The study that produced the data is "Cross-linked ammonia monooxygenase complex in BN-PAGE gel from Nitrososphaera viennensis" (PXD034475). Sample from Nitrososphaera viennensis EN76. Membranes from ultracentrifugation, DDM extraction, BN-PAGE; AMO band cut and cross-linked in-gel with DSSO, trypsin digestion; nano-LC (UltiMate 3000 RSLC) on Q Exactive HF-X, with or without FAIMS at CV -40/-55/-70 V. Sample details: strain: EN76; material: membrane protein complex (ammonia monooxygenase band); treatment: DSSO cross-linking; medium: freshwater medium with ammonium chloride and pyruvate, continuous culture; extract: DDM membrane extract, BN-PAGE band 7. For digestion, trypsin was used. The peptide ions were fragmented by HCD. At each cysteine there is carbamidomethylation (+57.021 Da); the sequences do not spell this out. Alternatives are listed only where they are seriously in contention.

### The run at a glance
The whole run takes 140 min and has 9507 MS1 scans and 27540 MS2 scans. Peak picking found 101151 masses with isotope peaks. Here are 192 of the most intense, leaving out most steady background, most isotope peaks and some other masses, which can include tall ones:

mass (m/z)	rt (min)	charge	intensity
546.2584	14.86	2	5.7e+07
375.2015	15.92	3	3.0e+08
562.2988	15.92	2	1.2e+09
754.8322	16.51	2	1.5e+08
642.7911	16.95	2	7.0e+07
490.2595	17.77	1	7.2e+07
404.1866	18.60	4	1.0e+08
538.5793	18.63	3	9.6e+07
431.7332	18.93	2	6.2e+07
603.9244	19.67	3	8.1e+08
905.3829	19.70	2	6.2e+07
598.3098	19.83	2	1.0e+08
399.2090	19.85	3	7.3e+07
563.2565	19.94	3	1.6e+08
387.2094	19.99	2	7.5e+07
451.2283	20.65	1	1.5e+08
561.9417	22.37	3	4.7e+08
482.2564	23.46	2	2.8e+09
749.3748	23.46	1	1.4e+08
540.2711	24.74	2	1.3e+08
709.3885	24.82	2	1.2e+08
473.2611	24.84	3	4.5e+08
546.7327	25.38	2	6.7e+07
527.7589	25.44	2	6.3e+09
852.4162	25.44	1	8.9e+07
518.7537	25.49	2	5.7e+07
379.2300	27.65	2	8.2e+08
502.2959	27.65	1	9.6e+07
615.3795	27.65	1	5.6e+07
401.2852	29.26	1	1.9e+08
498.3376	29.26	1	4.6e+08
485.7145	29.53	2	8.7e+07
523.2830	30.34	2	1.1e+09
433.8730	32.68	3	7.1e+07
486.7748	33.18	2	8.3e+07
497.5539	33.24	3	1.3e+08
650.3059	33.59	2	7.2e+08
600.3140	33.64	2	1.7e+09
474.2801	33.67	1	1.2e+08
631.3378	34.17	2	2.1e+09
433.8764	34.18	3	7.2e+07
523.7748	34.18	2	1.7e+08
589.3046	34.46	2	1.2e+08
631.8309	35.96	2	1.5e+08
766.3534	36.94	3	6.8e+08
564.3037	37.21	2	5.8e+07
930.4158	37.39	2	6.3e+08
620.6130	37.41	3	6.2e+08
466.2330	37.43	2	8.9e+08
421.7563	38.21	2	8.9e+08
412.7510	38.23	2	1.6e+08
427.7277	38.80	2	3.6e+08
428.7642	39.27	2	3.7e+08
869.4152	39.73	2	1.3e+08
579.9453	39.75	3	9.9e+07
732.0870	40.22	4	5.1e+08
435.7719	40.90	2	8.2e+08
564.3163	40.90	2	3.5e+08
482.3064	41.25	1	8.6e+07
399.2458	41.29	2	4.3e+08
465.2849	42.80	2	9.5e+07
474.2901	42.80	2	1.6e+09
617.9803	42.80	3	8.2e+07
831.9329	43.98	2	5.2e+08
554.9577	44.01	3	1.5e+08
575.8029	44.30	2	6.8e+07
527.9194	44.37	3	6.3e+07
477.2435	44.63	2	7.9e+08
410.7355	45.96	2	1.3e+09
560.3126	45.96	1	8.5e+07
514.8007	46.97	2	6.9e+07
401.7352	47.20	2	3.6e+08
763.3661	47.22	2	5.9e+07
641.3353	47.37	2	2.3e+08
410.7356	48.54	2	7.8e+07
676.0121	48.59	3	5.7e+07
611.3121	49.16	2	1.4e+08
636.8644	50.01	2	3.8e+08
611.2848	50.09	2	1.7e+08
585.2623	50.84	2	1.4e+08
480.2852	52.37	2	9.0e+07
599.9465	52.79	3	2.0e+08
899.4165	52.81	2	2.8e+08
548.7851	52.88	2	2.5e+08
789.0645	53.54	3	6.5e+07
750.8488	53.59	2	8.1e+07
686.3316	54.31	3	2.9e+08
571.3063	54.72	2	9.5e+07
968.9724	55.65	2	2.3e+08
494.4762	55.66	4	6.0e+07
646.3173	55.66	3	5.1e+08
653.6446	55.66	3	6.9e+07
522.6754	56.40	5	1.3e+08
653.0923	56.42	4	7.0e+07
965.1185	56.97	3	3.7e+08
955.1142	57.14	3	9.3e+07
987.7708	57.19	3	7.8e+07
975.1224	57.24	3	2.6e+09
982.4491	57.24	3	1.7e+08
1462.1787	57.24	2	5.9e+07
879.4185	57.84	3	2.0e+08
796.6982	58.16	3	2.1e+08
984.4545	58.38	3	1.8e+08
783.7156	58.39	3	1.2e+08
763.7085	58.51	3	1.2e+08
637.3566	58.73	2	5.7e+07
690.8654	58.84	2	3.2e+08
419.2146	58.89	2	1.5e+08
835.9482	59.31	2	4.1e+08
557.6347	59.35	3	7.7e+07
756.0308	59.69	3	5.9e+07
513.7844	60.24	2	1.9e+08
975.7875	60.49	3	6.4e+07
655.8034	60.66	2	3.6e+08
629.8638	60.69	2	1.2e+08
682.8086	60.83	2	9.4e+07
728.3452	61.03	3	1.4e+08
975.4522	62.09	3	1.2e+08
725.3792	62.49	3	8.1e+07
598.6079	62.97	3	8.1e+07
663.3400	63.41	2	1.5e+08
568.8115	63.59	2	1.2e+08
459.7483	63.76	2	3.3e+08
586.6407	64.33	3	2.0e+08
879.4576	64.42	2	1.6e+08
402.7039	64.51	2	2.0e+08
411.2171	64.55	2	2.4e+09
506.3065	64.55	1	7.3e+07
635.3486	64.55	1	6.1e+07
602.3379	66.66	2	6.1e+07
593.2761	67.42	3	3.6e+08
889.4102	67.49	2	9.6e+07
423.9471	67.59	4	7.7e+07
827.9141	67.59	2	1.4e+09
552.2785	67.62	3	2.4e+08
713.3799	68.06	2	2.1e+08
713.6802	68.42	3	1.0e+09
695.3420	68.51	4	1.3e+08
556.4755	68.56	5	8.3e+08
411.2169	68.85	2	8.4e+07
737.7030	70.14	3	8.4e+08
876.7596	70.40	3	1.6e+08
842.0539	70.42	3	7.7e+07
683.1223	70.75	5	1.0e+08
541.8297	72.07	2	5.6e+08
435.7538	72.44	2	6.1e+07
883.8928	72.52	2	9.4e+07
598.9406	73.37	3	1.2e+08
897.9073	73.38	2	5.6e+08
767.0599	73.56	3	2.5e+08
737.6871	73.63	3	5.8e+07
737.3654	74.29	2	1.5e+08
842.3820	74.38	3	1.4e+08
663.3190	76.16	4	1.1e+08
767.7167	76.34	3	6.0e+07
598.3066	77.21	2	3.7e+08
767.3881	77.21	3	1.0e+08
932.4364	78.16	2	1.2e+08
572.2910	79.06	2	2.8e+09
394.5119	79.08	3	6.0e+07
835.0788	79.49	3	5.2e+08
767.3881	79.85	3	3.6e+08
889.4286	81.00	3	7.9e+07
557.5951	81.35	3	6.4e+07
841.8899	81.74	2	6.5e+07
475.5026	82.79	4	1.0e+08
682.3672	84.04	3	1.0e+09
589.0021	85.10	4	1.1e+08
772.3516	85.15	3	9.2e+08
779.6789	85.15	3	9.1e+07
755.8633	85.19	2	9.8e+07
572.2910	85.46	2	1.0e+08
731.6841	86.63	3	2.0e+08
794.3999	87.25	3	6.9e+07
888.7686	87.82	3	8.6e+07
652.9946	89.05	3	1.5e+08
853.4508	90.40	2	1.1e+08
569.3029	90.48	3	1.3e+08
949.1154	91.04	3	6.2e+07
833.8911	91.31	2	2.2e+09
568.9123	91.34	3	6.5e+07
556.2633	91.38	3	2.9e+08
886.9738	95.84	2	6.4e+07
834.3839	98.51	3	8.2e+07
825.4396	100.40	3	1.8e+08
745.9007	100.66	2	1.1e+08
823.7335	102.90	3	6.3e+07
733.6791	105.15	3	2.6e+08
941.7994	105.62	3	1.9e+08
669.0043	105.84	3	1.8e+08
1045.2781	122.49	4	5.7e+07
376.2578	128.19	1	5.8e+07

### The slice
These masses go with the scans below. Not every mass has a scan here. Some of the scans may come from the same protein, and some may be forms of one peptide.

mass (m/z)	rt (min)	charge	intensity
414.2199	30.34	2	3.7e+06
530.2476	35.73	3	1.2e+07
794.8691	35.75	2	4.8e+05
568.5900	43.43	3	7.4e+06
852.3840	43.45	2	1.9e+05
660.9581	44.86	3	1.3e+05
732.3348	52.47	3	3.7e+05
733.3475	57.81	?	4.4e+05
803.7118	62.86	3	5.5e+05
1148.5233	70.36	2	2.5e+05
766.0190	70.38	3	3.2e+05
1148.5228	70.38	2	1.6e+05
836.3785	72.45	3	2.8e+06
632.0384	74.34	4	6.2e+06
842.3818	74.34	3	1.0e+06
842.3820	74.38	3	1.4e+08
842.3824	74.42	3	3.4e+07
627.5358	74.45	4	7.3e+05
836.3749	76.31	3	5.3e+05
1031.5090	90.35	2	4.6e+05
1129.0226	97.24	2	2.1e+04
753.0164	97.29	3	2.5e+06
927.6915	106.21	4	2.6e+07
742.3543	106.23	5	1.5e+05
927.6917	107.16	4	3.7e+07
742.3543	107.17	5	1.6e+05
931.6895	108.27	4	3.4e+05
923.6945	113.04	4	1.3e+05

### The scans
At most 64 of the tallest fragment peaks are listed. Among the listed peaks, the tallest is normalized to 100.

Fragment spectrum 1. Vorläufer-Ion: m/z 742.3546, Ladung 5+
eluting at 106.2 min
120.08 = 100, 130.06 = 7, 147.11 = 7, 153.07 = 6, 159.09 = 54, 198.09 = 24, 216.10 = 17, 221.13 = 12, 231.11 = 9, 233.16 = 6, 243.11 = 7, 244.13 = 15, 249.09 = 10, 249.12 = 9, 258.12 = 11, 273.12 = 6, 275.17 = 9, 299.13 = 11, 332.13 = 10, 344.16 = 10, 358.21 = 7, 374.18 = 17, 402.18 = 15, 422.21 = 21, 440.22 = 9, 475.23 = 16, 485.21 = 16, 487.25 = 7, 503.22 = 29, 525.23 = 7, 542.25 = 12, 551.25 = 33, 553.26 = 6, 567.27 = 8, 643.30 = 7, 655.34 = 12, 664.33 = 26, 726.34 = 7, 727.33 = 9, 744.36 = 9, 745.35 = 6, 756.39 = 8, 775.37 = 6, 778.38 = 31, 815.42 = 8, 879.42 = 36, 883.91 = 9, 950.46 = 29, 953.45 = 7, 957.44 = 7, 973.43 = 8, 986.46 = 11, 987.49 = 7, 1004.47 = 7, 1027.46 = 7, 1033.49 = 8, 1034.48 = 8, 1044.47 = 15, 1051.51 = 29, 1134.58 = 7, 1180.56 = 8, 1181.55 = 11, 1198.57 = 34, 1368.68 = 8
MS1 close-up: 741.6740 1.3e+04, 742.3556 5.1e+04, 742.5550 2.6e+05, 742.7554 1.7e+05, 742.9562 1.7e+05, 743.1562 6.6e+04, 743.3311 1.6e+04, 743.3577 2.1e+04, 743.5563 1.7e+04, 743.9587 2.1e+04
Ion assignments:
- 147.11: y_1
- 275.17: y_2
- 422.21: y_3
- 551.25: y_4
- 664.33: y_5
- 778.38: y_6
- 879.42: y_7
- 440.22: y_7 2+
- 950.46: y_8
- 1051.51: y_9
- 1198.57: y_10
- 1368.68: y_12
- 216.10: b_3
- 402.18: b_4
- 503.22: b_5
- 973.43: b_10
- 1044.47: b_11
- 358.21: y_3-CH4SO
- 487.25: y_4-CH4SO
- 815.42: y_7-CH4SO
- 1033.49: y_9-H2O
- 1034.48: y_9-NH3
- 1134.58: y_10-CH4SO
- 1180.56: y_10-H2O
- 1181.55: y_10-NH3
- 198.09: b_3-H2O
- 485.21: b_5-H2O
- 374.18: a_4
- 475.23: a_5
- 221.13: internal TF-CO
- 231.11: internal TF-H2O
- 243.11: internal GNA
- 249.09: internal TM(+15.99)
- 249.12: internal TF
- 258.12: internal AW
- 273.12: internal TGN
- 344.16: internal TGNA
- 542.25: internal PTTGNA
- 120.08: F immonium
- 159.09: W immonium
Peptide candidates:
- GSAWTPTTGNAITM(+15.99)TFIETGANTGIFTATNIEM(+15.99)QK (fairly high)
From: Uncharacterized protein (NVIE_016740, A0A060HS03)

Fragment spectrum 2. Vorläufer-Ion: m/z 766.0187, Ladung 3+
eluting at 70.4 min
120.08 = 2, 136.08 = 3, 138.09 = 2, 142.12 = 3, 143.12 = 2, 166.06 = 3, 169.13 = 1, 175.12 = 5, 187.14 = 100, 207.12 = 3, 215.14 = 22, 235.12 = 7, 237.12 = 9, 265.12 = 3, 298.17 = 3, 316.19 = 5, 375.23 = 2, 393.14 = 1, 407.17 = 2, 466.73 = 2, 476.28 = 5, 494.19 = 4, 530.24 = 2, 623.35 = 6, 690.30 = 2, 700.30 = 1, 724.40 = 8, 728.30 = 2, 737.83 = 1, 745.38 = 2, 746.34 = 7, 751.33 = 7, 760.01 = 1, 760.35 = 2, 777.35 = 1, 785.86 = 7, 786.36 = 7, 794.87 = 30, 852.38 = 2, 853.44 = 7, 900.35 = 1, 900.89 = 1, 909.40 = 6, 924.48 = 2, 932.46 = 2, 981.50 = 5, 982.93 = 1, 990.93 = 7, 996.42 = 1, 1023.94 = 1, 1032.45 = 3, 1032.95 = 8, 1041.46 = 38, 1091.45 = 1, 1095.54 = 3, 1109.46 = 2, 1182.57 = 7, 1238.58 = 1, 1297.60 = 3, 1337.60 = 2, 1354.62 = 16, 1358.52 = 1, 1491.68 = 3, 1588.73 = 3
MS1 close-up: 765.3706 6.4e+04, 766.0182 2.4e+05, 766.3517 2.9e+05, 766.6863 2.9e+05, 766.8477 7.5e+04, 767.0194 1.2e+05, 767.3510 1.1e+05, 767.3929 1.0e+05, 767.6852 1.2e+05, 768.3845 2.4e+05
Ion assignments:
- 175.12: y_1
- 375.23: y_3
- 476.28: y_4
- 623.35: y_5
- 724.40: y_6
- 853.44: y_7
- 924.48: y_8
- 981.50: y_9
- 1095.54: y_10
- 1182.57: y_11
- 1297.60: y_12
- 1354.62: y_13
- 1491.68: y_14
- 746.34: y_14 2+
- 1588.73: y_15
- 794.87: y_15 2+
- 852.38: y_16 2+
- 909.40: y_17 2+
- 990.93: y_18 2+
- 1041.46: y_19 2+
- 215.14: b_2
- 316.19: b_3
- 737.83: y_14-NH3 2+
- 785.86: y_15-H2O 2+
- 900.89: y_17-NH3 2+
- 1032.45: y_19-H2O 2+
- 1032.95: y_19-NH3 2+
- 298.17: b_3-H2O
- 690.30: b_6-H2O
- 996.42: b_19-NH3 2+
- 187.14: a_2
- 760.01: p-H2O 3+
- 760.35: p-NH3 3+
- 207.12: internal PH-CO
- 235.12: internal PH
- 237.12: internal TY-CO
- 265.12: internal TY
- 393.14: internal YND
- 407.17: internal DPHG
- 494.19: internal TYND
- 120.08: F immonium
- 136.08: Y immonium
- 786.36: y_15-H2O 2+ iso1
Peptide candidates:
- TITYNDPHGDSNGAETFTSIR (high)
From: Uncharacterized protein (NVIE_016740, A0A060HS03)

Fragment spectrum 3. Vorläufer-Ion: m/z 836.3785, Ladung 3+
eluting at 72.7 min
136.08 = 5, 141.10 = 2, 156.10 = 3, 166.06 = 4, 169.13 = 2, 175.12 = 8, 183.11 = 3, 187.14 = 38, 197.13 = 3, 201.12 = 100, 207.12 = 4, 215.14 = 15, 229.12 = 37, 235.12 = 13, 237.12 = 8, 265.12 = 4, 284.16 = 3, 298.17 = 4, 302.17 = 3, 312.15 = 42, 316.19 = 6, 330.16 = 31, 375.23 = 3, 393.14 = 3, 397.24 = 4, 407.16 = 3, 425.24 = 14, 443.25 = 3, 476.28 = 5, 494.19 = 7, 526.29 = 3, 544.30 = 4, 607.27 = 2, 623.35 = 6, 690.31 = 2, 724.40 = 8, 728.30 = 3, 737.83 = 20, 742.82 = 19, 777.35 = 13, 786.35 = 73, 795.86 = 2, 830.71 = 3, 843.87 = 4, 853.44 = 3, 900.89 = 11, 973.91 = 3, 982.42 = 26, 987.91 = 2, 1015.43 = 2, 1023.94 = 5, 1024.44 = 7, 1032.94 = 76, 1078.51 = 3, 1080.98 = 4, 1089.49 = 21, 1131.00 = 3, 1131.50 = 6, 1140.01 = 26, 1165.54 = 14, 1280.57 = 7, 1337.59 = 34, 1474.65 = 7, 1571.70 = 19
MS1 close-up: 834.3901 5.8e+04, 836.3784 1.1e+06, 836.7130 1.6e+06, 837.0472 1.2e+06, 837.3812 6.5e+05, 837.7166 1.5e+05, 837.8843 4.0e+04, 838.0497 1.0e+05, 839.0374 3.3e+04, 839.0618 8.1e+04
Against scan 2, this peptide measures about 211.08 Da heavier. Shared peaks include scan 2's y_1, y_3, y_4, y_5, y_6 and y_7.
Ion assignments:
- 175.12: y_1
- 375.23: y_3
- 476.28: y_4
- 623.35: y_5
- 724.40: y_6
- 853.44: y_7
- 1078.51: y_10
- 1165.54: y_11
- 1280.57: y_12
- 1337.59: y_13
- 1474.65: y_14
- 737.83: y_14 2+
- 1571.70: y_15
- 786.35: y_15 2+
- 843.87: y_16 2+
- 900.89: y_17 2+
- 982.42: y_18 2+
- 1032.94: y_19 2+
- 1089.49: y_20 2+
- 1140.01: y_21 2+
- 229.12: b_2
- 330.16: b_3
- 443.25: b_4
- 544.30: b_5
- 777.35: y_15-H2O 2+
- 973.91: y_18-NH3 2+
- 1023.94: y_19-H2O 2+
- 1024.44: y_19-NH3 2+
- 1080.98: y_20-NH3 2+
- 1131.00: y_21-H2O 2+
- 1131.50: y_21-NH3 2+
- 312.15: b_3-H2O
- 425.24: b_4-H2O
- 526.29: b_5-H2O
- 201.12: a_2
- 302.17: a_3
- 830.71: p-NH3 3+
- 187.14: internal IT-CO
- 197.13: internal IT-H2O
- 207.12: internal PH-CO
- 215.14: internal IT
- 235.12: internal PH
- 237.12: internal TY-CO
- 265.12: internal TY
- 298.17: internal TIT-H2O
- 316.19: internal TIT
- 393.14: internal YND
- 407.16: internal DPHG
- 494.19: internal TYND
- 136.08: Y immonium
Peptide candidates:
- DITITYNDPHGDSN(-17.03)GAETFTSIR (medium)
From: Uncharacterized protein (NVIE_016740, A0A060HS03), if the peptide is right

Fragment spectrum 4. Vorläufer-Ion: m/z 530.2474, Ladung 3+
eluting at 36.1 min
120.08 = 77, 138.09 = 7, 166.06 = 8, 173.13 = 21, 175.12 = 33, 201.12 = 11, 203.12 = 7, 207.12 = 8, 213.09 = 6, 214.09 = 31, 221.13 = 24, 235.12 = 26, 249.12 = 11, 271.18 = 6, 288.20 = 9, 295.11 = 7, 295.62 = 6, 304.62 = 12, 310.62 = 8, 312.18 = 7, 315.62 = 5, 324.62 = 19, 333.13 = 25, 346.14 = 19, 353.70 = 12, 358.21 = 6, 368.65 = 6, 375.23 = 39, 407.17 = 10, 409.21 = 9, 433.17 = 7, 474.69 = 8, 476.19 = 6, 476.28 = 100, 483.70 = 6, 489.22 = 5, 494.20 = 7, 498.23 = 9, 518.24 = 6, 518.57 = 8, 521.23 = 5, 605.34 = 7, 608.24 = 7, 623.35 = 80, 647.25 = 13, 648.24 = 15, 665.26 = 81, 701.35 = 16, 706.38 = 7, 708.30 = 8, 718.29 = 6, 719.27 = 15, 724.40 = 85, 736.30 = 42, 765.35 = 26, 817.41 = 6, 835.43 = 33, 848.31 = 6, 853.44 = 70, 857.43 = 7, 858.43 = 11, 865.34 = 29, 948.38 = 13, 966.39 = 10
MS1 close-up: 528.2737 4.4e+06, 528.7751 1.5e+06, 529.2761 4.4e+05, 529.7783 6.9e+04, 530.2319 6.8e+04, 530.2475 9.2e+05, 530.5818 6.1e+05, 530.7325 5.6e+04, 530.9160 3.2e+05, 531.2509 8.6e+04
Relative to scan 2, the neutral mass is about 707.31 Da lighter. The peaks in common include that scan's y_1, y_3, y_4, y_5, y_6 and y_7.
Ion assignments:
- 175.12: y_1
- 288.20: y_2
- 375.23: y_3
- 476.28: y_4
- 623.35: y_5
- 312.18: y_5 2+
- 724.40: y_6
- 853.44: y_7
- 235.12: b_2
- 407.17: b_4
- 494.20: b_5
- 608.24: b_6
- 304.62: b_6 2+
- 665.26: b_7
- 333.13: b_7 2+
- 736.30: b_8
- 368.65: b_8 2+
- 865.34: b_9
- 433.17: b_9 2+
- 966.39: b_10
- 483.70: b_10 2+
- 271.18: y_2-NH3
- 358.21: y_3-NH3
- 605.34: y_5-H2O
- 706.38: y_6-H2O
- 353.70: y_6-H2O 2+
- 835.43: y_7-H2O
- 476.19: b_5-H2O
- 295.62: b_6-H2O 2+
- 647.25: b_7-H2O
- 648.24: b_7-NH3
- 324.62: b_7-NH3 2+
- 718.29: b_8-H2O
- 719.27: b_8-NH3
- 848.31: b_9-NH3
- 948.38: b_10-H2O
- 474.69: b_10-H2O 2+
- 207.12: a_2
- 708.30: a_8
- 173.13: internal SI-CO
- 201.12: internal SI
- 221.13: internal TF-CO
- 249.12: internal TF
- 120.08: F immonium
Peptide candidates:
- PHGDSNGAETFTSIR (high)
From: Uncharacterized protein (NVIE_016740, A0A060HS03)

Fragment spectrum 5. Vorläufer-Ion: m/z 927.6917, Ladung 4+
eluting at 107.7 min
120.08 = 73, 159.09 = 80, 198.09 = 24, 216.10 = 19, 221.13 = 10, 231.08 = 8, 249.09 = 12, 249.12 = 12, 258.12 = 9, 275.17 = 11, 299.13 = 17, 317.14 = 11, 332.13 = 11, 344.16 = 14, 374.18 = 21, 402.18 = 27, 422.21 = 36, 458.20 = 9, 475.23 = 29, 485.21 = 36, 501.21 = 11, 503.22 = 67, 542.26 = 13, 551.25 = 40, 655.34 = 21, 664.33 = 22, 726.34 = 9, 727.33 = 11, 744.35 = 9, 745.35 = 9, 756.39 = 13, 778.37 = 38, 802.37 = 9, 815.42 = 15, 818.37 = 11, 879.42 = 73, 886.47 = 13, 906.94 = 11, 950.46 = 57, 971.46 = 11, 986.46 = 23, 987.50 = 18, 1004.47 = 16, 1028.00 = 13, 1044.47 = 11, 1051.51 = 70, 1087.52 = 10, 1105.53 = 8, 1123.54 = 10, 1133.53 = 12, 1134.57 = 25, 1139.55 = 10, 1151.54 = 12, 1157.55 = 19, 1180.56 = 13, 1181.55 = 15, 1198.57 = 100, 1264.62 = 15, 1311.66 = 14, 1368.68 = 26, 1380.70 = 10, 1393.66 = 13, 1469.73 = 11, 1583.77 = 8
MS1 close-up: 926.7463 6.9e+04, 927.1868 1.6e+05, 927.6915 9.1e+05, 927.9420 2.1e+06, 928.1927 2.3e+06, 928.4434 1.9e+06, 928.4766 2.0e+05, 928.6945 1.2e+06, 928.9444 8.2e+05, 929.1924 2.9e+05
The same neutral mass as scan 1, in a different charge state, but 2 min later. Shared peaks include that scan's y_4, y_5, y_6, y_7, y_8, y_9, y_10 and y_12.
Ion assignments:
- 275.17: y_2
- 422.21: y_3
- 551.25: y_4
- 664.33: y_5
- 778.37: y_6
- 879.42: y_7
- 950.46: y_8
- 1051.51: y_9
- 1198.57: y_10
- 1311.66: y_11
- 1368.68: y_12
- 1469.73: y_13
- 1583.77: y_14
- 906.94: y_17 2+
- 971.46: y_18 2+
- 1028.00: y_19 2+
- 216.10: b_3
- 402.18: b_4
- 503.22: b_5
- 802.37: b_8
- 1044.47: b_11
- 1157.55: b_12
- 815.42: y_7-CH4SO
- 1134.57: y_10-CH4SO
- 1180.56: y_10-H2O
- 1181.55: y_10-NH3
- 198.09: b_3-H2O
- 485.21: b_5-H2O
- 1139.55: b_12-H2O
- 374.18: a_4
- 475.23: a_5
- 221.13: internal TF-CO
- 231.08: internal TM(+15.99)-H2O
- 249.09: internal TM(+15.99)
- 249.12: internal TF
- 258.12: internal AW
- 344.16: internal TGNA
- 542.26: internal PTTGNA
- 120.08: F immonium
- 159.09: W immonium
Peptide candidates:
- GSAWTPTTGNAITM(+15.99)TFIETGANTGIFTATNIEM(+15.99)QK (high)
From: Uncharacterized protein (NVIE_016740, A0A060HS03)

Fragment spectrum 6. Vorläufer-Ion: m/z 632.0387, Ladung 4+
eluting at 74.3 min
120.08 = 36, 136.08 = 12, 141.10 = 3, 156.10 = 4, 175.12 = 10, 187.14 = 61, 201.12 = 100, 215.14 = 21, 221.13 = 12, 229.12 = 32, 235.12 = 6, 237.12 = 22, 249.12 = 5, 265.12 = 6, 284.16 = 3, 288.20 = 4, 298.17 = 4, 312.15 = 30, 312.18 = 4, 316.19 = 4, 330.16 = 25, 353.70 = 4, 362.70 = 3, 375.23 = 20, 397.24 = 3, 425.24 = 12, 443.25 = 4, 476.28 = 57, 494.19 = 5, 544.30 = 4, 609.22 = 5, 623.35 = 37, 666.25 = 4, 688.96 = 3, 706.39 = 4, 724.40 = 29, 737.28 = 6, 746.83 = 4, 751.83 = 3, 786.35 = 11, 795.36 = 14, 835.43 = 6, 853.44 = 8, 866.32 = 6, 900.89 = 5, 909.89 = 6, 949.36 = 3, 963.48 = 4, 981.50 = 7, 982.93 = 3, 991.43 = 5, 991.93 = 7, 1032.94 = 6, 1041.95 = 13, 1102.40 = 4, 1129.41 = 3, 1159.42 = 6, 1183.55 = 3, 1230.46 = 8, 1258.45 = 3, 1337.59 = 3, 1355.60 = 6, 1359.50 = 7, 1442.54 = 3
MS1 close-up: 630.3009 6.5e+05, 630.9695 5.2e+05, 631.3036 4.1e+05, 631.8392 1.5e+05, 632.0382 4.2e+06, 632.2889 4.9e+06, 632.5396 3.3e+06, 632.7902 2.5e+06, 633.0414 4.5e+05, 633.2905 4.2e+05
Against scan 2, the neutral mass is about 229.09 Da heavier. Recurring here: that scan's y_1, y_3, y_4, y_5, y_6, y_7 and y_9.
Ion assignments:
- 175.12: y_1
- 288.20: y_2
- 375.23: y_3
- 476.28: y_4
- 623.35: y_5
- 312.18: y_5 2+
- 724.40: y_6
- 362.70: y_6 2+
- 853.44: y_7
- 981.50: y_9
- 1183.55: y_11
- 1355.60: y_13
- 746.83: y_14 2+
- 795.36: y_15 2+
- 909.89: y_17 2+
- 991.43: y_18 2+
- 1041.95: y_19 2+
- 229.12: b_2
- 330.16: b_3
- 443.25: b_4
- 544.30: b_5
- 706.39: y_6-H2O
- 353.70: y_6-H2O 2+
- 835.43: y_7-H2O
- 963.48: y_9-H2O
- 1337.59: y_13-H2O
- 786.35: y_15-H2O 2+
- 900.89: y_17-H2O 2+
- 1032.94: y_19-H2O 2+
- 312.15: b_3-H2O
- 425.24: b_4-H2O
- 201.12: a_2
- 187.14: internal IT-CO
- 215.14: internal IT
- 221.13: internal TF-CO
- 235.12: internal PH
- 237.12: internal TY-CO
- 249.12: internal TF
- 265.12: internal TY
- 298.17: internal TIT-H2O
- 316.19: internal TIT
- 494.19: internal TYND
- 609.22: internal PHGDSN(+0.98)
- 120.08: F immonium
- 136.08: Y immonium
- 991.93: y_18 2+ iso1
Peptide candidates:
- DITITYNDPHGDSN(+0.98)GAETFTSIR (fairly high)
From: Uncharacterized protein (NVIE_016740, A0A060HS03)

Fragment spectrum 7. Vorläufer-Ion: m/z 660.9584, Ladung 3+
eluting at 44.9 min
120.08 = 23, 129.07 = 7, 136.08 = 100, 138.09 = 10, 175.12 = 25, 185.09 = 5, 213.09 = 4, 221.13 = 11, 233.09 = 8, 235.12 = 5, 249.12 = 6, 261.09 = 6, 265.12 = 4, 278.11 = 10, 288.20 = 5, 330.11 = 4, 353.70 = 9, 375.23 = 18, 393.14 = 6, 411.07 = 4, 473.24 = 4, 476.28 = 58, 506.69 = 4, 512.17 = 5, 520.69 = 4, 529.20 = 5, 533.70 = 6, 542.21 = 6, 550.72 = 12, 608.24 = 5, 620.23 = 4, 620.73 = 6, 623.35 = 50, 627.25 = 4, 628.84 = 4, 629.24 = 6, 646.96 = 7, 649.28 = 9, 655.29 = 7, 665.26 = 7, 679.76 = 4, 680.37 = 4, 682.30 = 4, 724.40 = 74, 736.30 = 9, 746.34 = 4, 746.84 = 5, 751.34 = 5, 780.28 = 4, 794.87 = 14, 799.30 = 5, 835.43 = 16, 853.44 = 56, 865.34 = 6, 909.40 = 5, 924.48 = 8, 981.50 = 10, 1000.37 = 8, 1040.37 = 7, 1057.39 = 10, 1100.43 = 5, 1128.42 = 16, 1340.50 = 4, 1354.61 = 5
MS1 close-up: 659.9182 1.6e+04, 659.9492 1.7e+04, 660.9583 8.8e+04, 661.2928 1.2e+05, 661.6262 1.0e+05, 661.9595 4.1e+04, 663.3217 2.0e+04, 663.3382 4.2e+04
Against scan 2, the neutral mass is about 315.18 Da lighter. Recurring here: scan 2's y_6, y_7, y_8, y_9, y_13, y_14 2+, y_15 2+ and y_17 2+.
Ion assignments:
- 175.12: y_1
- 288.20: y_2
- 375.23: y_3
- 476.28: y_4
- 623.35: y_5
- 724.40: y_6
- 853.44: y_7
- 924.48: y_8
- 981.50: y_9
- 1354.61: y_13
- 746.34: y_14 2+
- 794.87: y_15 2+
- 909.40: y_17 2+
- 278.11: b_2
- 393.14: b_3
- 627.25: b_5
- 799.30: b_7
- 1000.37: b_9
- 1057.39: b_10
- 529.20: b_10 2+
- 1128.42: b_11
- 629.24: b_12 2+
- 679.76: b_13 2+
- 353.70: y_6-H2O 2+
- 835.43: y_7-H2O
- 261.09: b_2-NH3
- 1040.37: b_10-NH3
- 520.69: b_10-NH3 2+
- 620.23: b_12-H2O 2+
- 620.73: b_12-NH3 2+
- 1340.50: b_13-H2O
- 1100.43: a_11
- 655.29: p-NH3 3+
- 129.07: internal GA
- 185.09: internal DP-CO
- 213.09: internal DP
- 221.13: internal TF-CO
- 235.12: internal PH
- 249.12: internal TF
- 608.24: internal PHGDSN
- 120.08: F immonium
- 136.08: Y immonium
- 746.84: y_14 2+ iso1
Peptide candidates:
- YNDPHGDSNGAETFTSIR (high)
From: Uncharacterized protein (NVIE_016740, A0A060HS03)

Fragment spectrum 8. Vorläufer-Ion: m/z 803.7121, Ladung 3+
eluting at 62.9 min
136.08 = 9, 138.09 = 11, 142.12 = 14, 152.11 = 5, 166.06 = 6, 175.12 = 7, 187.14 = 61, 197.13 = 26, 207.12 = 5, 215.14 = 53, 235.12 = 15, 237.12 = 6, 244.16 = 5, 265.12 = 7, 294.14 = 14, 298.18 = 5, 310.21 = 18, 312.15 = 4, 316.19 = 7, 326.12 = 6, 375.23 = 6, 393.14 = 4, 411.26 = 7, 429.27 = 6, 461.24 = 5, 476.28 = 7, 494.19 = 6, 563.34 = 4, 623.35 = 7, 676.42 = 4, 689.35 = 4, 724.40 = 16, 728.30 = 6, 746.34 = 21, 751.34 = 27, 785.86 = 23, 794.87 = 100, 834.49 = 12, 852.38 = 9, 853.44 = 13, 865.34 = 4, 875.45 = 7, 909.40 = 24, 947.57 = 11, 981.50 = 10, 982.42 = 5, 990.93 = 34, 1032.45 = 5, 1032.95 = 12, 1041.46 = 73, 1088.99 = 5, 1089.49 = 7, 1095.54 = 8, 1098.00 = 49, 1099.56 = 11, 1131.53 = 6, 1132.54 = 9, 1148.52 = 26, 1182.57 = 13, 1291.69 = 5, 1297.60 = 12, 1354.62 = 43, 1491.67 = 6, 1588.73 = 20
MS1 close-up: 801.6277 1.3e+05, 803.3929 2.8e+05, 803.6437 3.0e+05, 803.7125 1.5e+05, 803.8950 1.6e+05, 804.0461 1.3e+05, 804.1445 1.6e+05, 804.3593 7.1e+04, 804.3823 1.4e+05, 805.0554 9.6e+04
Against scan 2, this peptide measures about 113.08 Da heavier. Shared peaks include that scan's y_14, y_14 2+, y_15, y_15 2+, y_16 2+, y_17 2+, y_18 2+ and y_19 2+. Shifted by that mass: that scan's b_3 to 429.27 (b_4 here).
Ion assignments:
- 175.12: y_1
- 375.23: y_3
- 476.28: y_4
- 623.35: y_5
- 724.40: y_6
- 853.44: y_7
- 981.50: y_9
- 1095.54: y_10
- 1182.57: y_11
- 1297.60: y_12
- 1354.62: y_13
- 1491.67: y_14
- 746.34: y_14 2+
- 1588.73: y_15
- 794.87: y_15 2+
- 852.38: y_16 2+
- 909.40: y_17 2+
- 990.93: y_18 2+
- 1041.46: y_19 2+
- 1098.00: y_20 2+
- 1148.52: y_21 2+
- 215.14: b_2
- 429.27: b_4
- 785.86: y_15-H2O 2+
- 982.42: y_18-NH3 2+
- 1032.45: y_19-H2O 2+
- 1032.95: y_19-NH3 2+
- 1088.99: y_20-H2O 2+
- 1089.49: y_20-NH3 2+
- 197.13: b_2-H2O
- 310.21: b_3-H2O
- 411.26: b_4-H2O
- 689.35: b_6-NH3
- 187.14: a_2
- 207.12: internal PH-CO
- 235.12: internal PH
- 237.12: internal TY-CO
- 265.12: internal TY
- 298.18: internal TIT-H2O
- 316.19: internal TIT
- 393.14: internal YND
- 494.19: internal TYND
- 136.08: Y immonium
Peptide candidates:
- ITITYNDPHGDSNGAETFTSIR (high)
From: Uncharacterized protein (NVIE_016740, A0A060HS03)

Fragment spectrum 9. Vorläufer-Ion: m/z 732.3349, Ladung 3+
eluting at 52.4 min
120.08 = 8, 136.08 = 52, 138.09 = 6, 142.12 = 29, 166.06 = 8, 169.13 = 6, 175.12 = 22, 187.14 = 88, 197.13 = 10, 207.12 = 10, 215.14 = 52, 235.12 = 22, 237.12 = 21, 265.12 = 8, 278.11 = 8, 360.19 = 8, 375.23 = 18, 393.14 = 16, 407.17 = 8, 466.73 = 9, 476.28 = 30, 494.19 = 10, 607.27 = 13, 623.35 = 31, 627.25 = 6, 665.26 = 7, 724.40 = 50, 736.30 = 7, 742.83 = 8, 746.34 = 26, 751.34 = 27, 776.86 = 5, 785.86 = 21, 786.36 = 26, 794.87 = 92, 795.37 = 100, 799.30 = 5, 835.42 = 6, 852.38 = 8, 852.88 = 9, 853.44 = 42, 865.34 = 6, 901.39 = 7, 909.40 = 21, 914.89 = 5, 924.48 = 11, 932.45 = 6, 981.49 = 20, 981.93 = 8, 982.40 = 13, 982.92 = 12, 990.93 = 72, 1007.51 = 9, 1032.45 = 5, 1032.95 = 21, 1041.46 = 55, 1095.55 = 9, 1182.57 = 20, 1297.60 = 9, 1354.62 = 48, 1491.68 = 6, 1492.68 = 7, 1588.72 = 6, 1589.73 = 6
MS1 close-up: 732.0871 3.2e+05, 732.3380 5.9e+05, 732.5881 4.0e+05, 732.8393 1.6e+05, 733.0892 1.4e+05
Against scan 2, this peptide measures about 101.05 Da lighter. Recurring here: scan 2's y_14, y_14 2+, y_15, y_15 2+, y_16 2+, y_17 2+, y_18 2+ and y_19 2+. Moved by the same mass: scan 2's b_3 to 215.14 (b_2 here).
Ion assignments:
- 175.12: y_1
- 375.23: y_3
- 476.28: y_4
- 623.35: y_5
- 724.40: y_6
- 853.44: y_7
- 924.48: y_8
- 981.49: y_9
- 1182.57: y_11
- 1297.60: y_12
- 1354.62: y_13
- 1491.68: y_14
- 746.34: y_14 2+
- 1588.72: y_15
- 794.87: y_15 2+
- 852.38: y_16 2+
- 909.40: y_17 2+
- 990.93: y_18 2+
- 1041.46: y_19 2+
- 215.14: b_2
- 607.27: b_5
- 736.30: b_14 2+
- 835.42: y_7-H2O
- 785.86: y_15-H2O 2+
- 786.36: y_15-NH3 2+
- 981.93: y_18-H2O 2+
- 1032.45: y_19-H2O 2+
- 1032.95: y_19-NH3 2+
- 197.13: b_2-H2O
- 360.19: b_3-H2O
- 187.14: a_2
- 207.12: internal PH-CO
- 235.12: internal PH
- 237.12: internal TY-CO
- 265.12: internal TY
- 278.11: internal YN
- 393.14: internal YND
- 407.17: internal DPHG
- 494.19: internal TYND
- 120.08: F immonium
- 136.08: Y immonium
- 795.37: y_15 2+ iso1
- 852.88: y_16 2+ iso1
- 1492.68: y_14 iso1
- 1589.73: y_15 iso1
Peptide candidates:
- ITYNDPHGDSNGAETFTSIR (high)
From: Uncharacterized protein (NVIE_016740, A0A060HS03)

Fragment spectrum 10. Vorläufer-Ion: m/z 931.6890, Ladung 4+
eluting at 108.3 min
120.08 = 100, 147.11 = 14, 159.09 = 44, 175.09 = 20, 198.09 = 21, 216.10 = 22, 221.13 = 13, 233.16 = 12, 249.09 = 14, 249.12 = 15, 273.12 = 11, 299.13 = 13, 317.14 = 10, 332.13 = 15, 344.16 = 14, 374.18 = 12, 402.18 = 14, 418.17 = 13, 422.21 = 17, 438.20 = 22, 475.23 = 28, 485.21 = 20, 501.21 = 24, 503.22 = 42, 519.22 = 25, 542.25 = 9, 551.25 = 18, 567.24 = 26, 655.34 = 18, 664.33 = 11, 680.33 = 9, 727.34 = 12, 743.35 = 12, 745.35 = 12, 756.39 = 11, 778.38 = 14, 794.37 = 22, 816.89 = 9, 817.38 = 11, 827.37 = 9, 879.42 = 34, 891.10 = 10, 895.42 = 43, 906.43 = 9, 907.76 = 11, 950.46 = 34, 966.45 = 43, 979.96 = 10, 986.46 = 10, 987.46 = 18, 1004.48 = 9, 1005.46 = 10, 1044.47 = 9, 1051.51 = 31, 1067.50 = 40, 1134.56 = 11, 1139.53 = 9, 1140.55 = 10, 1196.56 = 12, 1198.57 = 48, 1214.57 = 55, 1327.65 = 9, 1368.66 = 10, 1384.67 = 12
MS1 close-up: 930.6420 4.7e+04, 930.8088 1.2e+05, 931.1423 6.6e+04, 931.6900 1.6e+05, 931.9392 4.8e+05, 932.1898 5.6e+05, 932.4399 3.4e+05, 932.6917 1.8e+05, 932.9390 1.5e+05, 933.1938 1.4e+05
Ion assignments:
- 147.11: y_1
- 438.20: y_3
- 567.24: y_4
- 680.33: y_5
- 794.37: y_6
- 895.42: y_7
- 966.45: y_8
- 1067.50: y_9
- 1214.57: y_10
- 1327.65: y_11
- 664.33: y_11 2+
- 1384.67: y_12
- 216.10: b_3
- 402.18: b_4
- 503.22: b_5
- 1044.47: b_11
- 1196.56: y_10-H2O
- 906.43: y_17-NH3 2+
- 198.09: b_3-H2O
- 485.21: b_5-H2O
- 1139.53: b_12-H2O
- 374.18: a_4
- 475.23: a_5
- 221.13: internal TF-CO
- 249.09: internal TM(+15.99)
- 249.12: internal TF
- 273.12: internal TGN
- 344.16: internal TGNA
- 542.25: internal PTTGNA
- 120.08: F immonium
- 159.09: W immonium
Peptide candidates:
- GSAWTPTTGNAITM(+15.99)TFIETGANTGIFTATNIEM(+31.99)QK (low)
From: Uncharacterized protein (NVIE_016740, A0A060HS03), if the peptide is right

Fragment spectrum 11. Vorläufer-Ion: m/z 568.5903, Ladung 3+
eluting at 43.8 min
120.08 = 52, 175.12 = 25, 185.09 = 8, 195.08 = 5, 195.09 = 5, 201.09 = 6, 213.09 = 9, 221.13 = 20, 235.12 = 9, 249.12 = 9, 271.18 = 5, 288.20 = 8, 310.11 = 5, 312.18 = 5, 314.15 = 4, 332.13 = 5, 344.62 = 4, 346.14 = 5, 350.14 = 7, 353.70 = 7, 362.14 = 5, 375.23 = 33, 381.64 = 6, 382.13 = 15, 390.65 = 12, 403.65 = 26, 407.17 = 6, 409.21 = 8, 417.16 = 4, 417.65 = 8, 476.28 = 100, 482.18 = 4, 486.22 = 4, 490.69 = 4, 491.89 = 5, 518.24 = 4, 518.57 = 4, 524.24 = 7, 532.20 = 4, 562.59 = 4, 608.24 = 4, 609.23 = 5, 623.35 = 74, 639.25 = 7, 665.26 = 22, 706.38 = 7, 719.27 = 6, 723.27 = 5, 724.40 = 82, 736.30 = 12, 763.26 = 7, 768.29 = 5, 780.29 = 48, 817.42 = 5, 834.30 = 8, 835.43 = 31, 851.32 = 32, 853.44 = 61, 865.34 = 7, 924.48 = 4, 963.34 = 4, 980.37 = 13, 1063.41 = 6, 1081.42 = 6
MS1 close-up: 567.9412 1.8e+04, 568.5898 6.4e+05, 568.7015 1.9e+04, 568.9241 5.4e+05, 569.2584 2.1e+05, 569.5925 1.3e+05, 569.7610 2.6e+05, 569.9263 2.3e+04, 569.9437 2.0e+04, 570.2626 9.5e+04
Compared with scan 4, this peptide measures about 115.03 Da heavier. Recurring here: scan 4's y_1, y_2, y_3, y_4, y_5, y_5 2+, y_6 and y_7. Shifted by that mass, divided by the ion's charge: scan 4's b_2 to 350.14 (b_3 here), b_5 to 609.23 (b_6 here), b_6 to 723.27 (b_7 here), b_6 2+ to 362.14 (b_7 2+ here), b_7 to 780.29 (b_8 here).
Ion assignments:
- 175.12: y_1
- 288.20: y_2
- 375.23: y_3
- 476.28: y_4
- 623.35: y_5
- 312.18: y_5 2+
- 724.40: y_6
- 853.44: y_7
- 924.48: y_8
- 213.09: b_2
- 350.14: b_3
- 407.17: b_4
- 609.23: b_6
- 723.27: b_7
- 362.14: b_7 2+
- 780.29: b_8
- 390.65: b_8 2+
- 851.32: b_9
- 980.37: b_10
- 490.69: b_10 2+
- 1081.42: b_11
- 271.18: y_2-NH3
- 706.38: y_6-H2O
- 353.70: y_6-H2O 2+
- 835.43: y_7-H2O
- 195.08: b_2-H2O
- 332.13: b_3-H2O
- 763.26: b_8-NH3
- 381.64: b_8-H2O 2+
- 382.13: b_8-NH3 2+
- 834.30: b_9-NH3
- 417.16: b_9-H2O 2+
- 417.65: b_9-NH3 2+
- 963.34: b_10-NH3
- 482.18: b_10-NH3 2+
- 1063.41: b_11-H2O
- 532.20: b_11-H2O 2+
- 185.09: a_2
- 562.59: p-H2O 3+
- 195.09: internal HG
- 201.09: internal AE
- 221.13: internal TF-CO
- 235.12: internal PH
- 249.12: internal TF
- 310.11: internal HGD
- 608.24: internal PHGDSN
- 120.08: F immonium
Peptide candidates:
- DPHGDSNGAETFTSIR (high)
From: Uncharacterized protein (NVIE_016740, A0A060HS03)

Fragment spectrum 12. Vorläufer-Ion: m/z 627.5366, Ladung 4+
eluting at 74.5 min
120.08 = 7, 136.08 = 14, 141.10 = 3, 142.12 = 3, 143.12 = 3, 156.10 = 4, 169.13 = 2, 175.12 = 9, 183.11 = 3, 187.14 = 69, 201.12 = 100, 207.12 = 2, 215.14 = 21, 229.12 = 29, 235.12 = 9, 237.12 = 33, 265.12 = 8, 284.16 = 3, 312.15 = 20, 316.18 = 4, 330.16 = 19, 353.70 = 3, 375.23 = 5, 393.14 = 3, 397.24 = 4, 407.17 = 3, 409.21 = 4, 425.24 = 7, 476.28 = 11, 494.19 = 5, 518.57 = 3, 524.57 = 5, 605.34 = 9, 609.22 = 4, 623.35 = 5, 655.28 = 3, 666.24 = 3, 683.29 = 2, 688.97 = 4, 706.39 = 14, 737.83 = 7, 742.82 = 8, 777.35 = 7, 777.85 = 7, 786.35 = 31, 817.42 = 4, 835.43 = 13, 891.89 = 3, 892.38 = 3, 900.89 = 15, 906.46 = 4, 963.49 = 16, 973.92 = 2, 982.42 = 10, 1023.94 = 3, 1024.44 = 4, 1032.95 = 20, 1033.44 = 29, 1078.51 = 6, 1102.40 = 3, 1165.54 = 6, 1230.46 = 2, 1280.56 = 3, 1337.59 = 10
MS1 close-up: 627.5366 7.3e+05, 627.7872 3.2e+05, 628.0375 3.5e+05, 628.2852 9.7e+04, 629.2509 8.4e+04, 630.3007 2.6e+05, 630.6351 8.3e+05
Compared with scan 6, this peptide measures about 18.01 Da lighter. The peaks in common include scan 6's b_2, b_3, y_1, y_3, y_4 and y_5. Shifted by that mass, divided by the ion's charge: that scan's y_11 to 1165.54, y_13 to 1337.59, y_14 2+ to 737.83, y_15 2+ to 786.35, y_17 2+ to 900.89.
Ion assignments:
- 175.12: y_1
- 375.23: y_3
- 476.28: y_4
- 623.35: y_5
- 1078.51: y_10
- 1165.54: y_11
- 1280.56: y_12
- 1337.59: y_13
- 737.83: y_14 2+
- 786.35: y_15 2+
- 524.57: y_15 3+
- 900.89: y_17 2+
- 982.42: y_18 2+
- 655.28: y_18 3+
- 1032.95: y_19 2+
- 688.97: y_19 3+
- 229.12: b_2
- 330.16: b_3
- 892.38: b_17 2+
- 605.34: y_5-H2O
- 706.39: y_6-H2O
- 353.70: y_6-H2O 2+
- 835.43: y_7-H2O
- 906.46: y_8-H2O
- 963.49: y_9-H2O
- 777.35: y_15-H2O 2+
- 891.89: y_17-H2O 2+
- 1023.94: y_19-H2O 2+
- 1024.44: y_19-NH3 2+
- 312.15: b_3-H2O
- 425.24: b_4-H2O
- 201.12: a_2
- 187.14: internal IT-CO
- 207.12: internal PH-CO
- 215.14: internal IT
- 235.12: internal PH
- 237.12: internal TY-CO
- 265.12: internal TY
- 316.18: internal TIT
- 393.14: internal YND
- 407.17: internal DPHG
- 494.19: internal TYND
- 120.08: F immonium
- 136.08: Y immonium
- 777.85: y_15-H2O 2+ iso1
- 1033.44: y_19 2+ iso1
Peptide candidates:
- DITITYNDPHGDSN(-17.03)GAETFTSIR (medium)
From: Uncharacterized protein (NVIE_016740, A0A060HS03), if the peptide is right

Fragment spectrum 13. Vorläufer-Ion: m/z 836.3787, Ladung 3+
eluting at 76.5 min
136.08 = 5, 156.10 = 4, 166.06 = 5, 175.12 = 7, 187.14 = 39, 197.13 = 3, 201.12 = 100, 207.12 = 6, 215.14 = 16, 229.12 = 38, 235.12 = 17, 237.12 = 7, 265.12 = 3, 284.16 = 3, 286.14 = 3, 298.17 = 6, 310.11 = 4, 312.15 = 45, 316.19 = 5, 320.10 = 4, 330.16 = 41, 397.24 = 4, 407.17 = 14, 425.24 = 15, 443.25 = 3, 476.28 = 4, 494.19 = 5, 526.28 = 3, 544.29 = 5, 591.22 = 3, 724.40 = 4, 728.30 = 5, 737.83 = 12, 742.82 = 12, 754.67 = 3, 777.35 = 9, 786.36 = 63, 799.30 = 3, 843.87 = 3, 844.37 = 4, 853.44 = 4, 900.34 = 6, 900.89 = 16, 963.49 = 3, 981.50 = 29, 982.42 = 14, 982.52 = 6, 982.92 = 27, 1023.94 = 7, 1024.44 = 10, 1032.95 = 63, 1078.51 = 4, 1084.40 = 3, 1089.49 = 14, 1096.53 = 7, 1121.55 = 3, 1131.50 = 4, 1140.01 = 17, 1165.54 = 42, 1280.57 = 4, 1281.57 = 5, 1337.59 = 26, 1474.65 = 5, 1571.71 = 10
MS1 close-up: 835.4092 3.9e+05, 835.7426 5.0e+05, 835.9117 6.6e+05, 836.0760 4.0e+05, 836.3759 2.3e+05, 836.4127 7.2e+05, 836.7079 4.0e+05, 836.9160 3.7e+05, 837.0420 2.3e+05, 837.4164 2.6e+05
Relative to scan 6, this peptide measures about 18.01 Da lighter. Recurring here: scan 6's b_3, b_4, b_5, y_1, y_4, y_6, y_7 and y_9. Moved by the same mass, divided by the ion's charge: scan 6's y_11 to 1165.54, y_13 to 1337.59, y_14 2+ to 737.83, y_15 2+ to 786.36, y_17 2+ to 900.89.
Ion assignments:
- 175.12: y_1
- 476.28: y_4
- 724.40: y_6
- 853.44: y_7
- 981.50: y_9
- 1078.51: y_10
- 1165.54: y_11
- 1280.57: y_12
- 1337.59: y_13
- 1474.65: y_14
- 737.83: y_14 2+
- 1571.71: y_15
- 786.36: y_15 2+
- 843.87: y_16 2+
- 900.89: y_17 2+
- 982.42: y_18 2+
- 1032.95: y_19 2+
- 1089.49: y_20 2+
- 1140.01: y_21 2+
- 229.12: b_2
- 330.16: b_3
- 443.25: b_4
- 544.29: b_5
- 963.49: y_9-H2O
- 777.35: y_15-H2O 2+
- 1023.94: y_19-H2O 2+
- 1024.44: y_19-NH3 2+
- 1131.50: y_21-NH3 2+
- 312.15: b_3-H2O
- 425.24: b_4-H2O
- 526.28: b_5-H2O
- 201.12: a_2
- 187.14: internal IT-CO
- 197.13: internal IT-H2O
- 207.12: internal PH-CO
- 215.14: internal IT
- 235.12: internal PH
- 237.12: internal TY-CO
- 265.12: internal TY
- 298.17: internal TIT-H2O
- 310.11: internal HGD
- 316.19: internal TIT
- 407.17: internal DPHG
- 494.19: internal TYND
- 591.22: internal PHGDSN(-17.03)
- 136.08: Y immonium
- 844.37: y_16 2+ iso1
- 982.92: y_18 2+ iso1
- 1281.57: y_12 iso1
Peptide candidates:
- DITITYNDPHGDSN(-17.03)GAETFTSIR (medium)
From: Uncharacterized protein (NVIE_016740, A0A060HS03), if the peptide is right

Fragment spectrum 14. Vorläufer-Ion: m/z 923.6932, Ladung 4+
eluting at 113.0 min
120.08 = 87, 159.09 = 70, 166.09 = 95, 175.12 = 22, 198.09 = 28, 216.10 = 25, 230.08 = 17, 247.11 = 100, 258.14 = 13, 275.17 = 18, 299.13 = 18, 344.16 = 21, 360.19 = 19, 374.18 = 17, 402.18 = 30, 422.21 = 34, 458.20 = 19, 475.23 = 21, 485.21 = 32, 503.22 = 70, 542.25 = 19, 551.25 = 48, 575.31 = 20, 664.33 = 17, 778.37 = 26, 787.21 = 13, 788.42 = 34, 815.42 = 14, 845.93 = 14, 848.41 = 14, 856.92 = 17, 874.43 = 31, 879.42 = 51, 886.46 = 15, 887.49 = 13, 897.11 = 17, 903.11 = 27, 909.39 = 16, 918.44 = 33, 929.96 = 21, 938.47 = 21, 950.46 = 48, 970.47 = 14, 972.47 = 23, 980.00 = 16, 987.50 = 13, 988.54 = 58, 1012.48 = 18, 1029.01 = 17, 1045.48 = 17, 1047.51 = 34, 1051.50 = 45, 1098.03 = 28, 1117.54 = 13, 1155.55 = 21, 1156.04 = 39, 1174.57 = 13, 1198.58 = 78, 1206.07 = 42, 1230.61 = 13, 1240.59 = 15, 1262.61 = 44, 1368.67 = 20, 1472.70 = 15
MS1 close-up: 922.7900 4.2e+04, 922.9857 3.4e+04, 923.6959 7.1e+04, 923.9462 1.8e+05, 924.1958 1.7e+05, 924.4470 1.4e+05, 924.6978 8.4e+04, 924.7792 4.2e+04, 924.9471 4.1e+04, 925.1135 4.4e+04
Compared with scan 1, this peptide measures about 15.99 Da lighter. Shared peaks include that scan's y_4, y_5, y_6, y_7, y_8, y_9, y_10 and y_12.
Ion assignments:
- 275.17: y_2
- 422.21: y_3
- 551.25: y_4
- 664.33: y_5
- 778.37: y_6
- 879.42: y_7
- 950.46: y_8
- 1051.50: y_9
- 1198.58: y_10
- 1368.67: y_12
- 216.10: b_3
- 402.18: b_4
- 503.22: b_5
- 258.14: y_2-NH3
- 815.42: y_7-CH4SO
- 886.46: y_8-CH4SO
- 987.50: y_9-CH4SO
- 198.09: b_3-H2O
- 485.21: b_5-H2O
- 1240.59: b_13-H2O
- 374.18: a_4
- 475.23: a_5
- 344.16: internal TGNA
- 542.25: internal PTTGNA
- 120.08: F immonium
- 159.09: W immonium
Peptide candidates:
- GSAWTPTTGNAITMTFIETGANTGIFTATNIEM(+15.99)QK (fairly high)
From: Uncharacterized protein (NVIE_016740, A0A060HS03)

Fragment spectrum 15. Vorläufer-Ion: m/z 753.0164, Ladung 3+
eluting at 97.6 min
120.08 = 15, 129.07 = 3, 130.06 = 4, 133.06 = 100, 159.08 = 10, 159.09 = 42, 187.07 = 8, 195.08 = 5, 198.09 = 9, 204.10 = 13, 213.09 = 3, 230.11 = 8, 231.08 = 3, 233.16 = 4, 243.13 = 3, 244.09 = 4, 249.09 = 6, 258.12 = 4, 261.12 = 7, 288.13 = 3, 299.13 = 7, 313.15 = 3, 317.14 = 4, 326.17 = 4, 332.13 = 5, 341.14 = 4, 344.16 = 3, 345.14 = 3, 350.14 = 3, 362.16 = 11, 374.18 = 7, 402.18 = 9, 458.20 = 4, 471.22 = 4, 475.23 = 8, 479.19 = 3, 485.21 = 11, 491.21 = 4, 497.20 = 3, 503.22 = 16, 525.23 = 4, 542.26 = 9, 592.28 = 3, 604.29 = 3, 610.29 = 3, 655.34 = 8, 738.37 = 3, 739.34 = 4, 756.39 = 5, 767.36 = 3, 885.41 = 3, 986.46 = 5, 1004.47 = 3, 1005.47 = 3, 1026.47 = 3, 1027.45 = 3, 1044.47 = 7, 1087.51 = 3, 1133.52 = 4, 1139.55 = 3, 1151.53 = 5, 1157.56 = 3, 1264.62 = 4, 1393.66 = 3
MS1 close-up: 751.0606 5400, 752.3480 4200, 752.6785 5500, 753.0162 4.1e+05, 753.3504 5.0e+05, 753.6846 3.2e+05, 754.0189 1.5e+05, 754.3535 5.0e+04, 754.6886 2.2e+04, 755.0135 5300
Against scan 1, the neutral mass is about 1450.71 Da lighter. Recurring here: that scan's b_4, b_5 and b_11.
Ion assignments:
- 133.06: y_1
- 204.10: y_2
- 261.12: y_3
- 362.16: y_4
- 491.21: y_5
- 604.29: y_6
- 402.18: b_4
- 503.22: b_5
- 1044.47: b_11
- 1157.56: b_12
- 187.07: y_2-NH3
- 244.09: y_3-NH3
- 344.16: y_4-H2O
- 345.14: y_4-NH3
- 198.09: b_3-H2O
- 485.21: b_5-H2O
- 1026.47: b_11-H2O
- 1139.55: b_12-H2O
- 374.18: a_4
- 475.23: a_5
- 129.07: internal GA
- 159.08: internal SA
- 230.11: internal TGA
- 231.08: internal TM(+15.99)-H2O
- 243.13: internal IE
- 249.09: internal TM(+15.99)
- 258.12: internal AW
- 288.13: internal WT
- 332.13: internal TM(+15.99)T-H2O
- 350.14: internal TM(+15.99)T
- 471.22: internal PTTGN
- 497.20: internal TM(+15.99)TF
- 542.26: internal PTTGNA
- 120.08: F immonium
- 159.09: W immonium
Peptide candidates:
- GSAWTPTTGNAITM(+15.99)TFIETGAN (fairly high)
From: Uncharacterized protein (NVIE_016740, A0A060HS03)

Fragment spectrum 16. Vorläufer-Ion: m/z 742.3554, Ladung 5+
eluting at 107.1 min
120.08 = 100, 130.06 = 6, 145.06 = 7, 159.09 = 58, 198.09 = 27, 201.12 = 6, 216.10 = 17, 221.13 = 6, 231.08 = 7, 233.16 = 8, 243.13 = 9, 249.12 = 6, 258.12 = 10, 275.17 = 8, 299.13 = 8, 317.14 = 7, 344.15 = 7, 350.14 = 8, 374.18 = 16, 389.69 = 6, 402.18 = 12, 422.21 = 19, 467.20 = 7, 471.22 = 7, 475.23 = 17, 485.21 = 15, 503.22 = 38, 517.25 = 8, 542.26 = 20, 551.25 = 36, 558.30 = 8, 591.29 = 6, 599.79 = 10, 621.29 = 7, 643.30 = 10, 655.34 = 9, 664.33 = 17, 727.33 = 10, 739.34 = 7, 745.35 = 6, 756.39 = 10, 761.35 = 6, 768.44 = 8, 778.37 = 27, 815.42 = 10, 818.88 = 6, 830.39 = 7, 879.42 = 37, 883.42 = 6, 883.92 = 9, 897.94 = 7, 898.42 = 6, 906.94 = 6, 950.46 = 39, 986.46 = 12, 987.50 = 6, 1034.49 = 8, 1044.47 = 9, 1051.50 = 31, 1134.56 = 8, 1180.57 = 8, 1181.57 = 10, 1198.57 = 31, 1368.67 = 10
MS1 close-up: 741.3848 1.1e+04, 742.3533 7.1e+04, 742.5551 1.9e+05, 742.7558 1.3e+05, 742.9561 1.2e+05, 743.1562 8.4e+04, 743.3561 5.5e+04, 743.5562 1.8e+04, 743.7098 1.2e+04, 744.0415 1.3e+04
Same neutral mass as scan 5, in a different charge state. Recurring here: scan 5's y_5, y_6, y_7, y_8, y_9, y_10, y_12 and y_17 2+.
Ion assignments:
- 275.17: y_2
- 422.21: y_3
- 551.25: y_4
- 664.33: y_5
- 778.37: y_6
- 389.69: y_6 2+
- 879.42: y_7
- 950.46: y_8
- 1051.50: y_9
- 1198.57: y_10
- 599.79: y_10 2+
- 1368.67: y_12
- 906.94: y_17 2+
- 145.06: b_2
- 216.10: b_3
- 402.18: b_4
- 503.22: b_5
- 1044.47: b_11
- 761.35: y_6-NH3
- 815.42: y_7-CH4SO
- 517.25: y_9-H2O 2+
- 1180.57: y_10-H2O
- 897.94: y_17-H2O 2+
- 898.42: y_17-NH3 2+
- 198.09: b_3-H2O
- 485.21: b_5-H2O
- 374.18: a_4
- 475.23: a_5
- 221.13: internal TF-CO
- 243.13: internal IE
- 249.12: internal TF
- 258.12: internal AW
- 344.15: internal TGNA
- 350.14: internal TM(+15.99)T
- 471.22: internal PTTGN
- 542.26: internal PTTGNA
- 120.08: F immonium
- 159.09: W immonium
- 1181.57: y_10-H2O iso1
Peptide candidates:
- GSAWTPTTGNAITM(+15.99)TFIETGANTGIFTATNIEM(+15.99)QK (fairly high)
From: Uncharacterized protein (NVIE_016740, A0A060HS03)

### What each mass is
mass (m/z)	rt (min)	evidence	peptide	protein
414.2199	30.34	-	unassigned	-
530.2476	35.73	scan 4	PHGDSNGAETFTSIR	Uncharacterized protein (A0A060HS03)
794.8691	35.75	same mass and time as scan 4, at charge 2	PHGDSNGAETFTSIR	Uncharacterized protein (A0A060HS03)
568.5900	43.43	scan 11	DPHGDSNGAETFTSIR	Uncharacterized protein (A0A060HS03)
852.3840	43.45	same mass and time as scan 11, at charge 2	DPHGDSNGAETFTSIR	Uncharacterized protein (A0A060HS03)
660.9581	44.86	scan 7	YNDPHGDSNGAETFTSIR	Uncharacterized protein (A0A060HS03)
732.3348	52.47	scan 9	ITYNDPHGDSNGAETFTSIR	Uncharacterized protein (A0A060HS03)
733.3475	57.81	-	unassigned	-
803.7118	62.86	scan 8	ITITYNDPHGDSNGAETFTSIR	Uncharacterized protein (A0A060HS03)
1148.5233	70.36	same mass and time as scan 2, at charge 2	TITYNDPHGDSNGAETFTSIR	Uncharacterized protein (A0A060HS03)
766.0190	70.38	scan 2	TITYNDPHGDSNGAETFTSIR	Uncharacterized protein (A0A060HS03)
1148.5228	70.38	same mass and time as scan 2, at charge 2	TITYNDPHGDSNGAETFTSIR	Uncharacterized protein (A0A060HS03)
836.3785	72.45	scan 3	DITITYNDPHGDSN(-17.03)GAETFTSIR (uncertain)	Uncharacterized protein (A0A060HS03), if the peptide is right
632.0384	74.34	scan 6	DITITYNDPHGDSN(+0.98)GAETFTSIR	Uncharacterized protein (A0A060HS03)
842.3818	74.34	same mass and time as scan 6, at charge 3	DITITYNDPHGDSN(+0.98)GAETFTSIR	Uncharacterized protein (A0A060HS03)
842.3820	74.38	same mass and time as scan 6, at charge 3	DITITYNDPHGDSN(+0.98)GAETFTSIR	Uncharacterized protein (A0A060HS03)
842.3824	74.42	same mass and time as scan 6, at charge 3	DITITYNDPHGDSN(+0.98)GAETFTSIR	Uncharacterized protein (A0A060HS03)
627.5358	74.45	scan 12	DITITYNDPHGDSN(-17.03)GAETFTSIR (uncertain)	Uncharacterized protein (A0A060HS03), if the peptide is right
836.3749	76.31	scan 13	DITITYNDPHGDSN(-17.03)GAETFTSIR (uncertain)	Uncharacterized protein (A0A060HS03), if the peptide is right
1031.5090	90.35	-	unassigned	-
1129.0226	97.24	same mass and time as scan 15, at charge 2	GSAWTPTTGNAITM(+15.99)TFIETGAN	Uncharacterized protein (A0A060HS03)
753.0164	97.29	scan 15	GSAWTPTTGNAITM(+15.99)TFIETGAN	Uncharacterized protein (A0A060HS03)
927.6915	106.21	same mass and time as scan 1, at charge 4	GSAWTPTTGNAITM(+15.99)TFIETGANTGIFTATNIEM(+15.99)QK	Uncharacterized protein (A0A060HS03)
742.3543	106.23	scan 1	GSAWTPTTGNAITM(+15.99)TFIETGANTGIFTATNIEM(+15.99)QK	Uncharacterized protein (A0A060HS03)
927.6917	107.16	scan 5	GSAWTPTTGNAITM(+15.99)TFIETGANTGIFTATNIEM(+15.99)QK	Uncharacterized protein (A0A060HS03)
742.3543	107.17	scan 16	GSAWTPTTGNAITM(+15.99)TFIETGANTGIFTATNIEM(+15.99)QK	Uncharacterized protein (A0A060HS03)
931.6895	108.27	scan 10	GSAWTPTTGNAITM(+15.99)TFIETGANTGIFTATNIEM(+31.99)QK (only a guess)	Uncharacterized protein (A0A060HS03), if the peptide is right
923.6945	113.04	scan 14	GSAWTPTTGNAITMTFIETGANTGIFTATNIEM(+15.99)QK	Uncharacterized protein (A0A060HS03)

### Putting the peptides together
- Scans 1, 2, 4, 5, 6, 7, 8, 9, 11, 14, 15 and 16: 9 peptides of Uncharacterized protein (NVIE_016740, A0A060HS03). These scans cover residues 431-453 and 523-557 of its 1202 residues. Scans 3, 10, 12 and 13 may belong here too.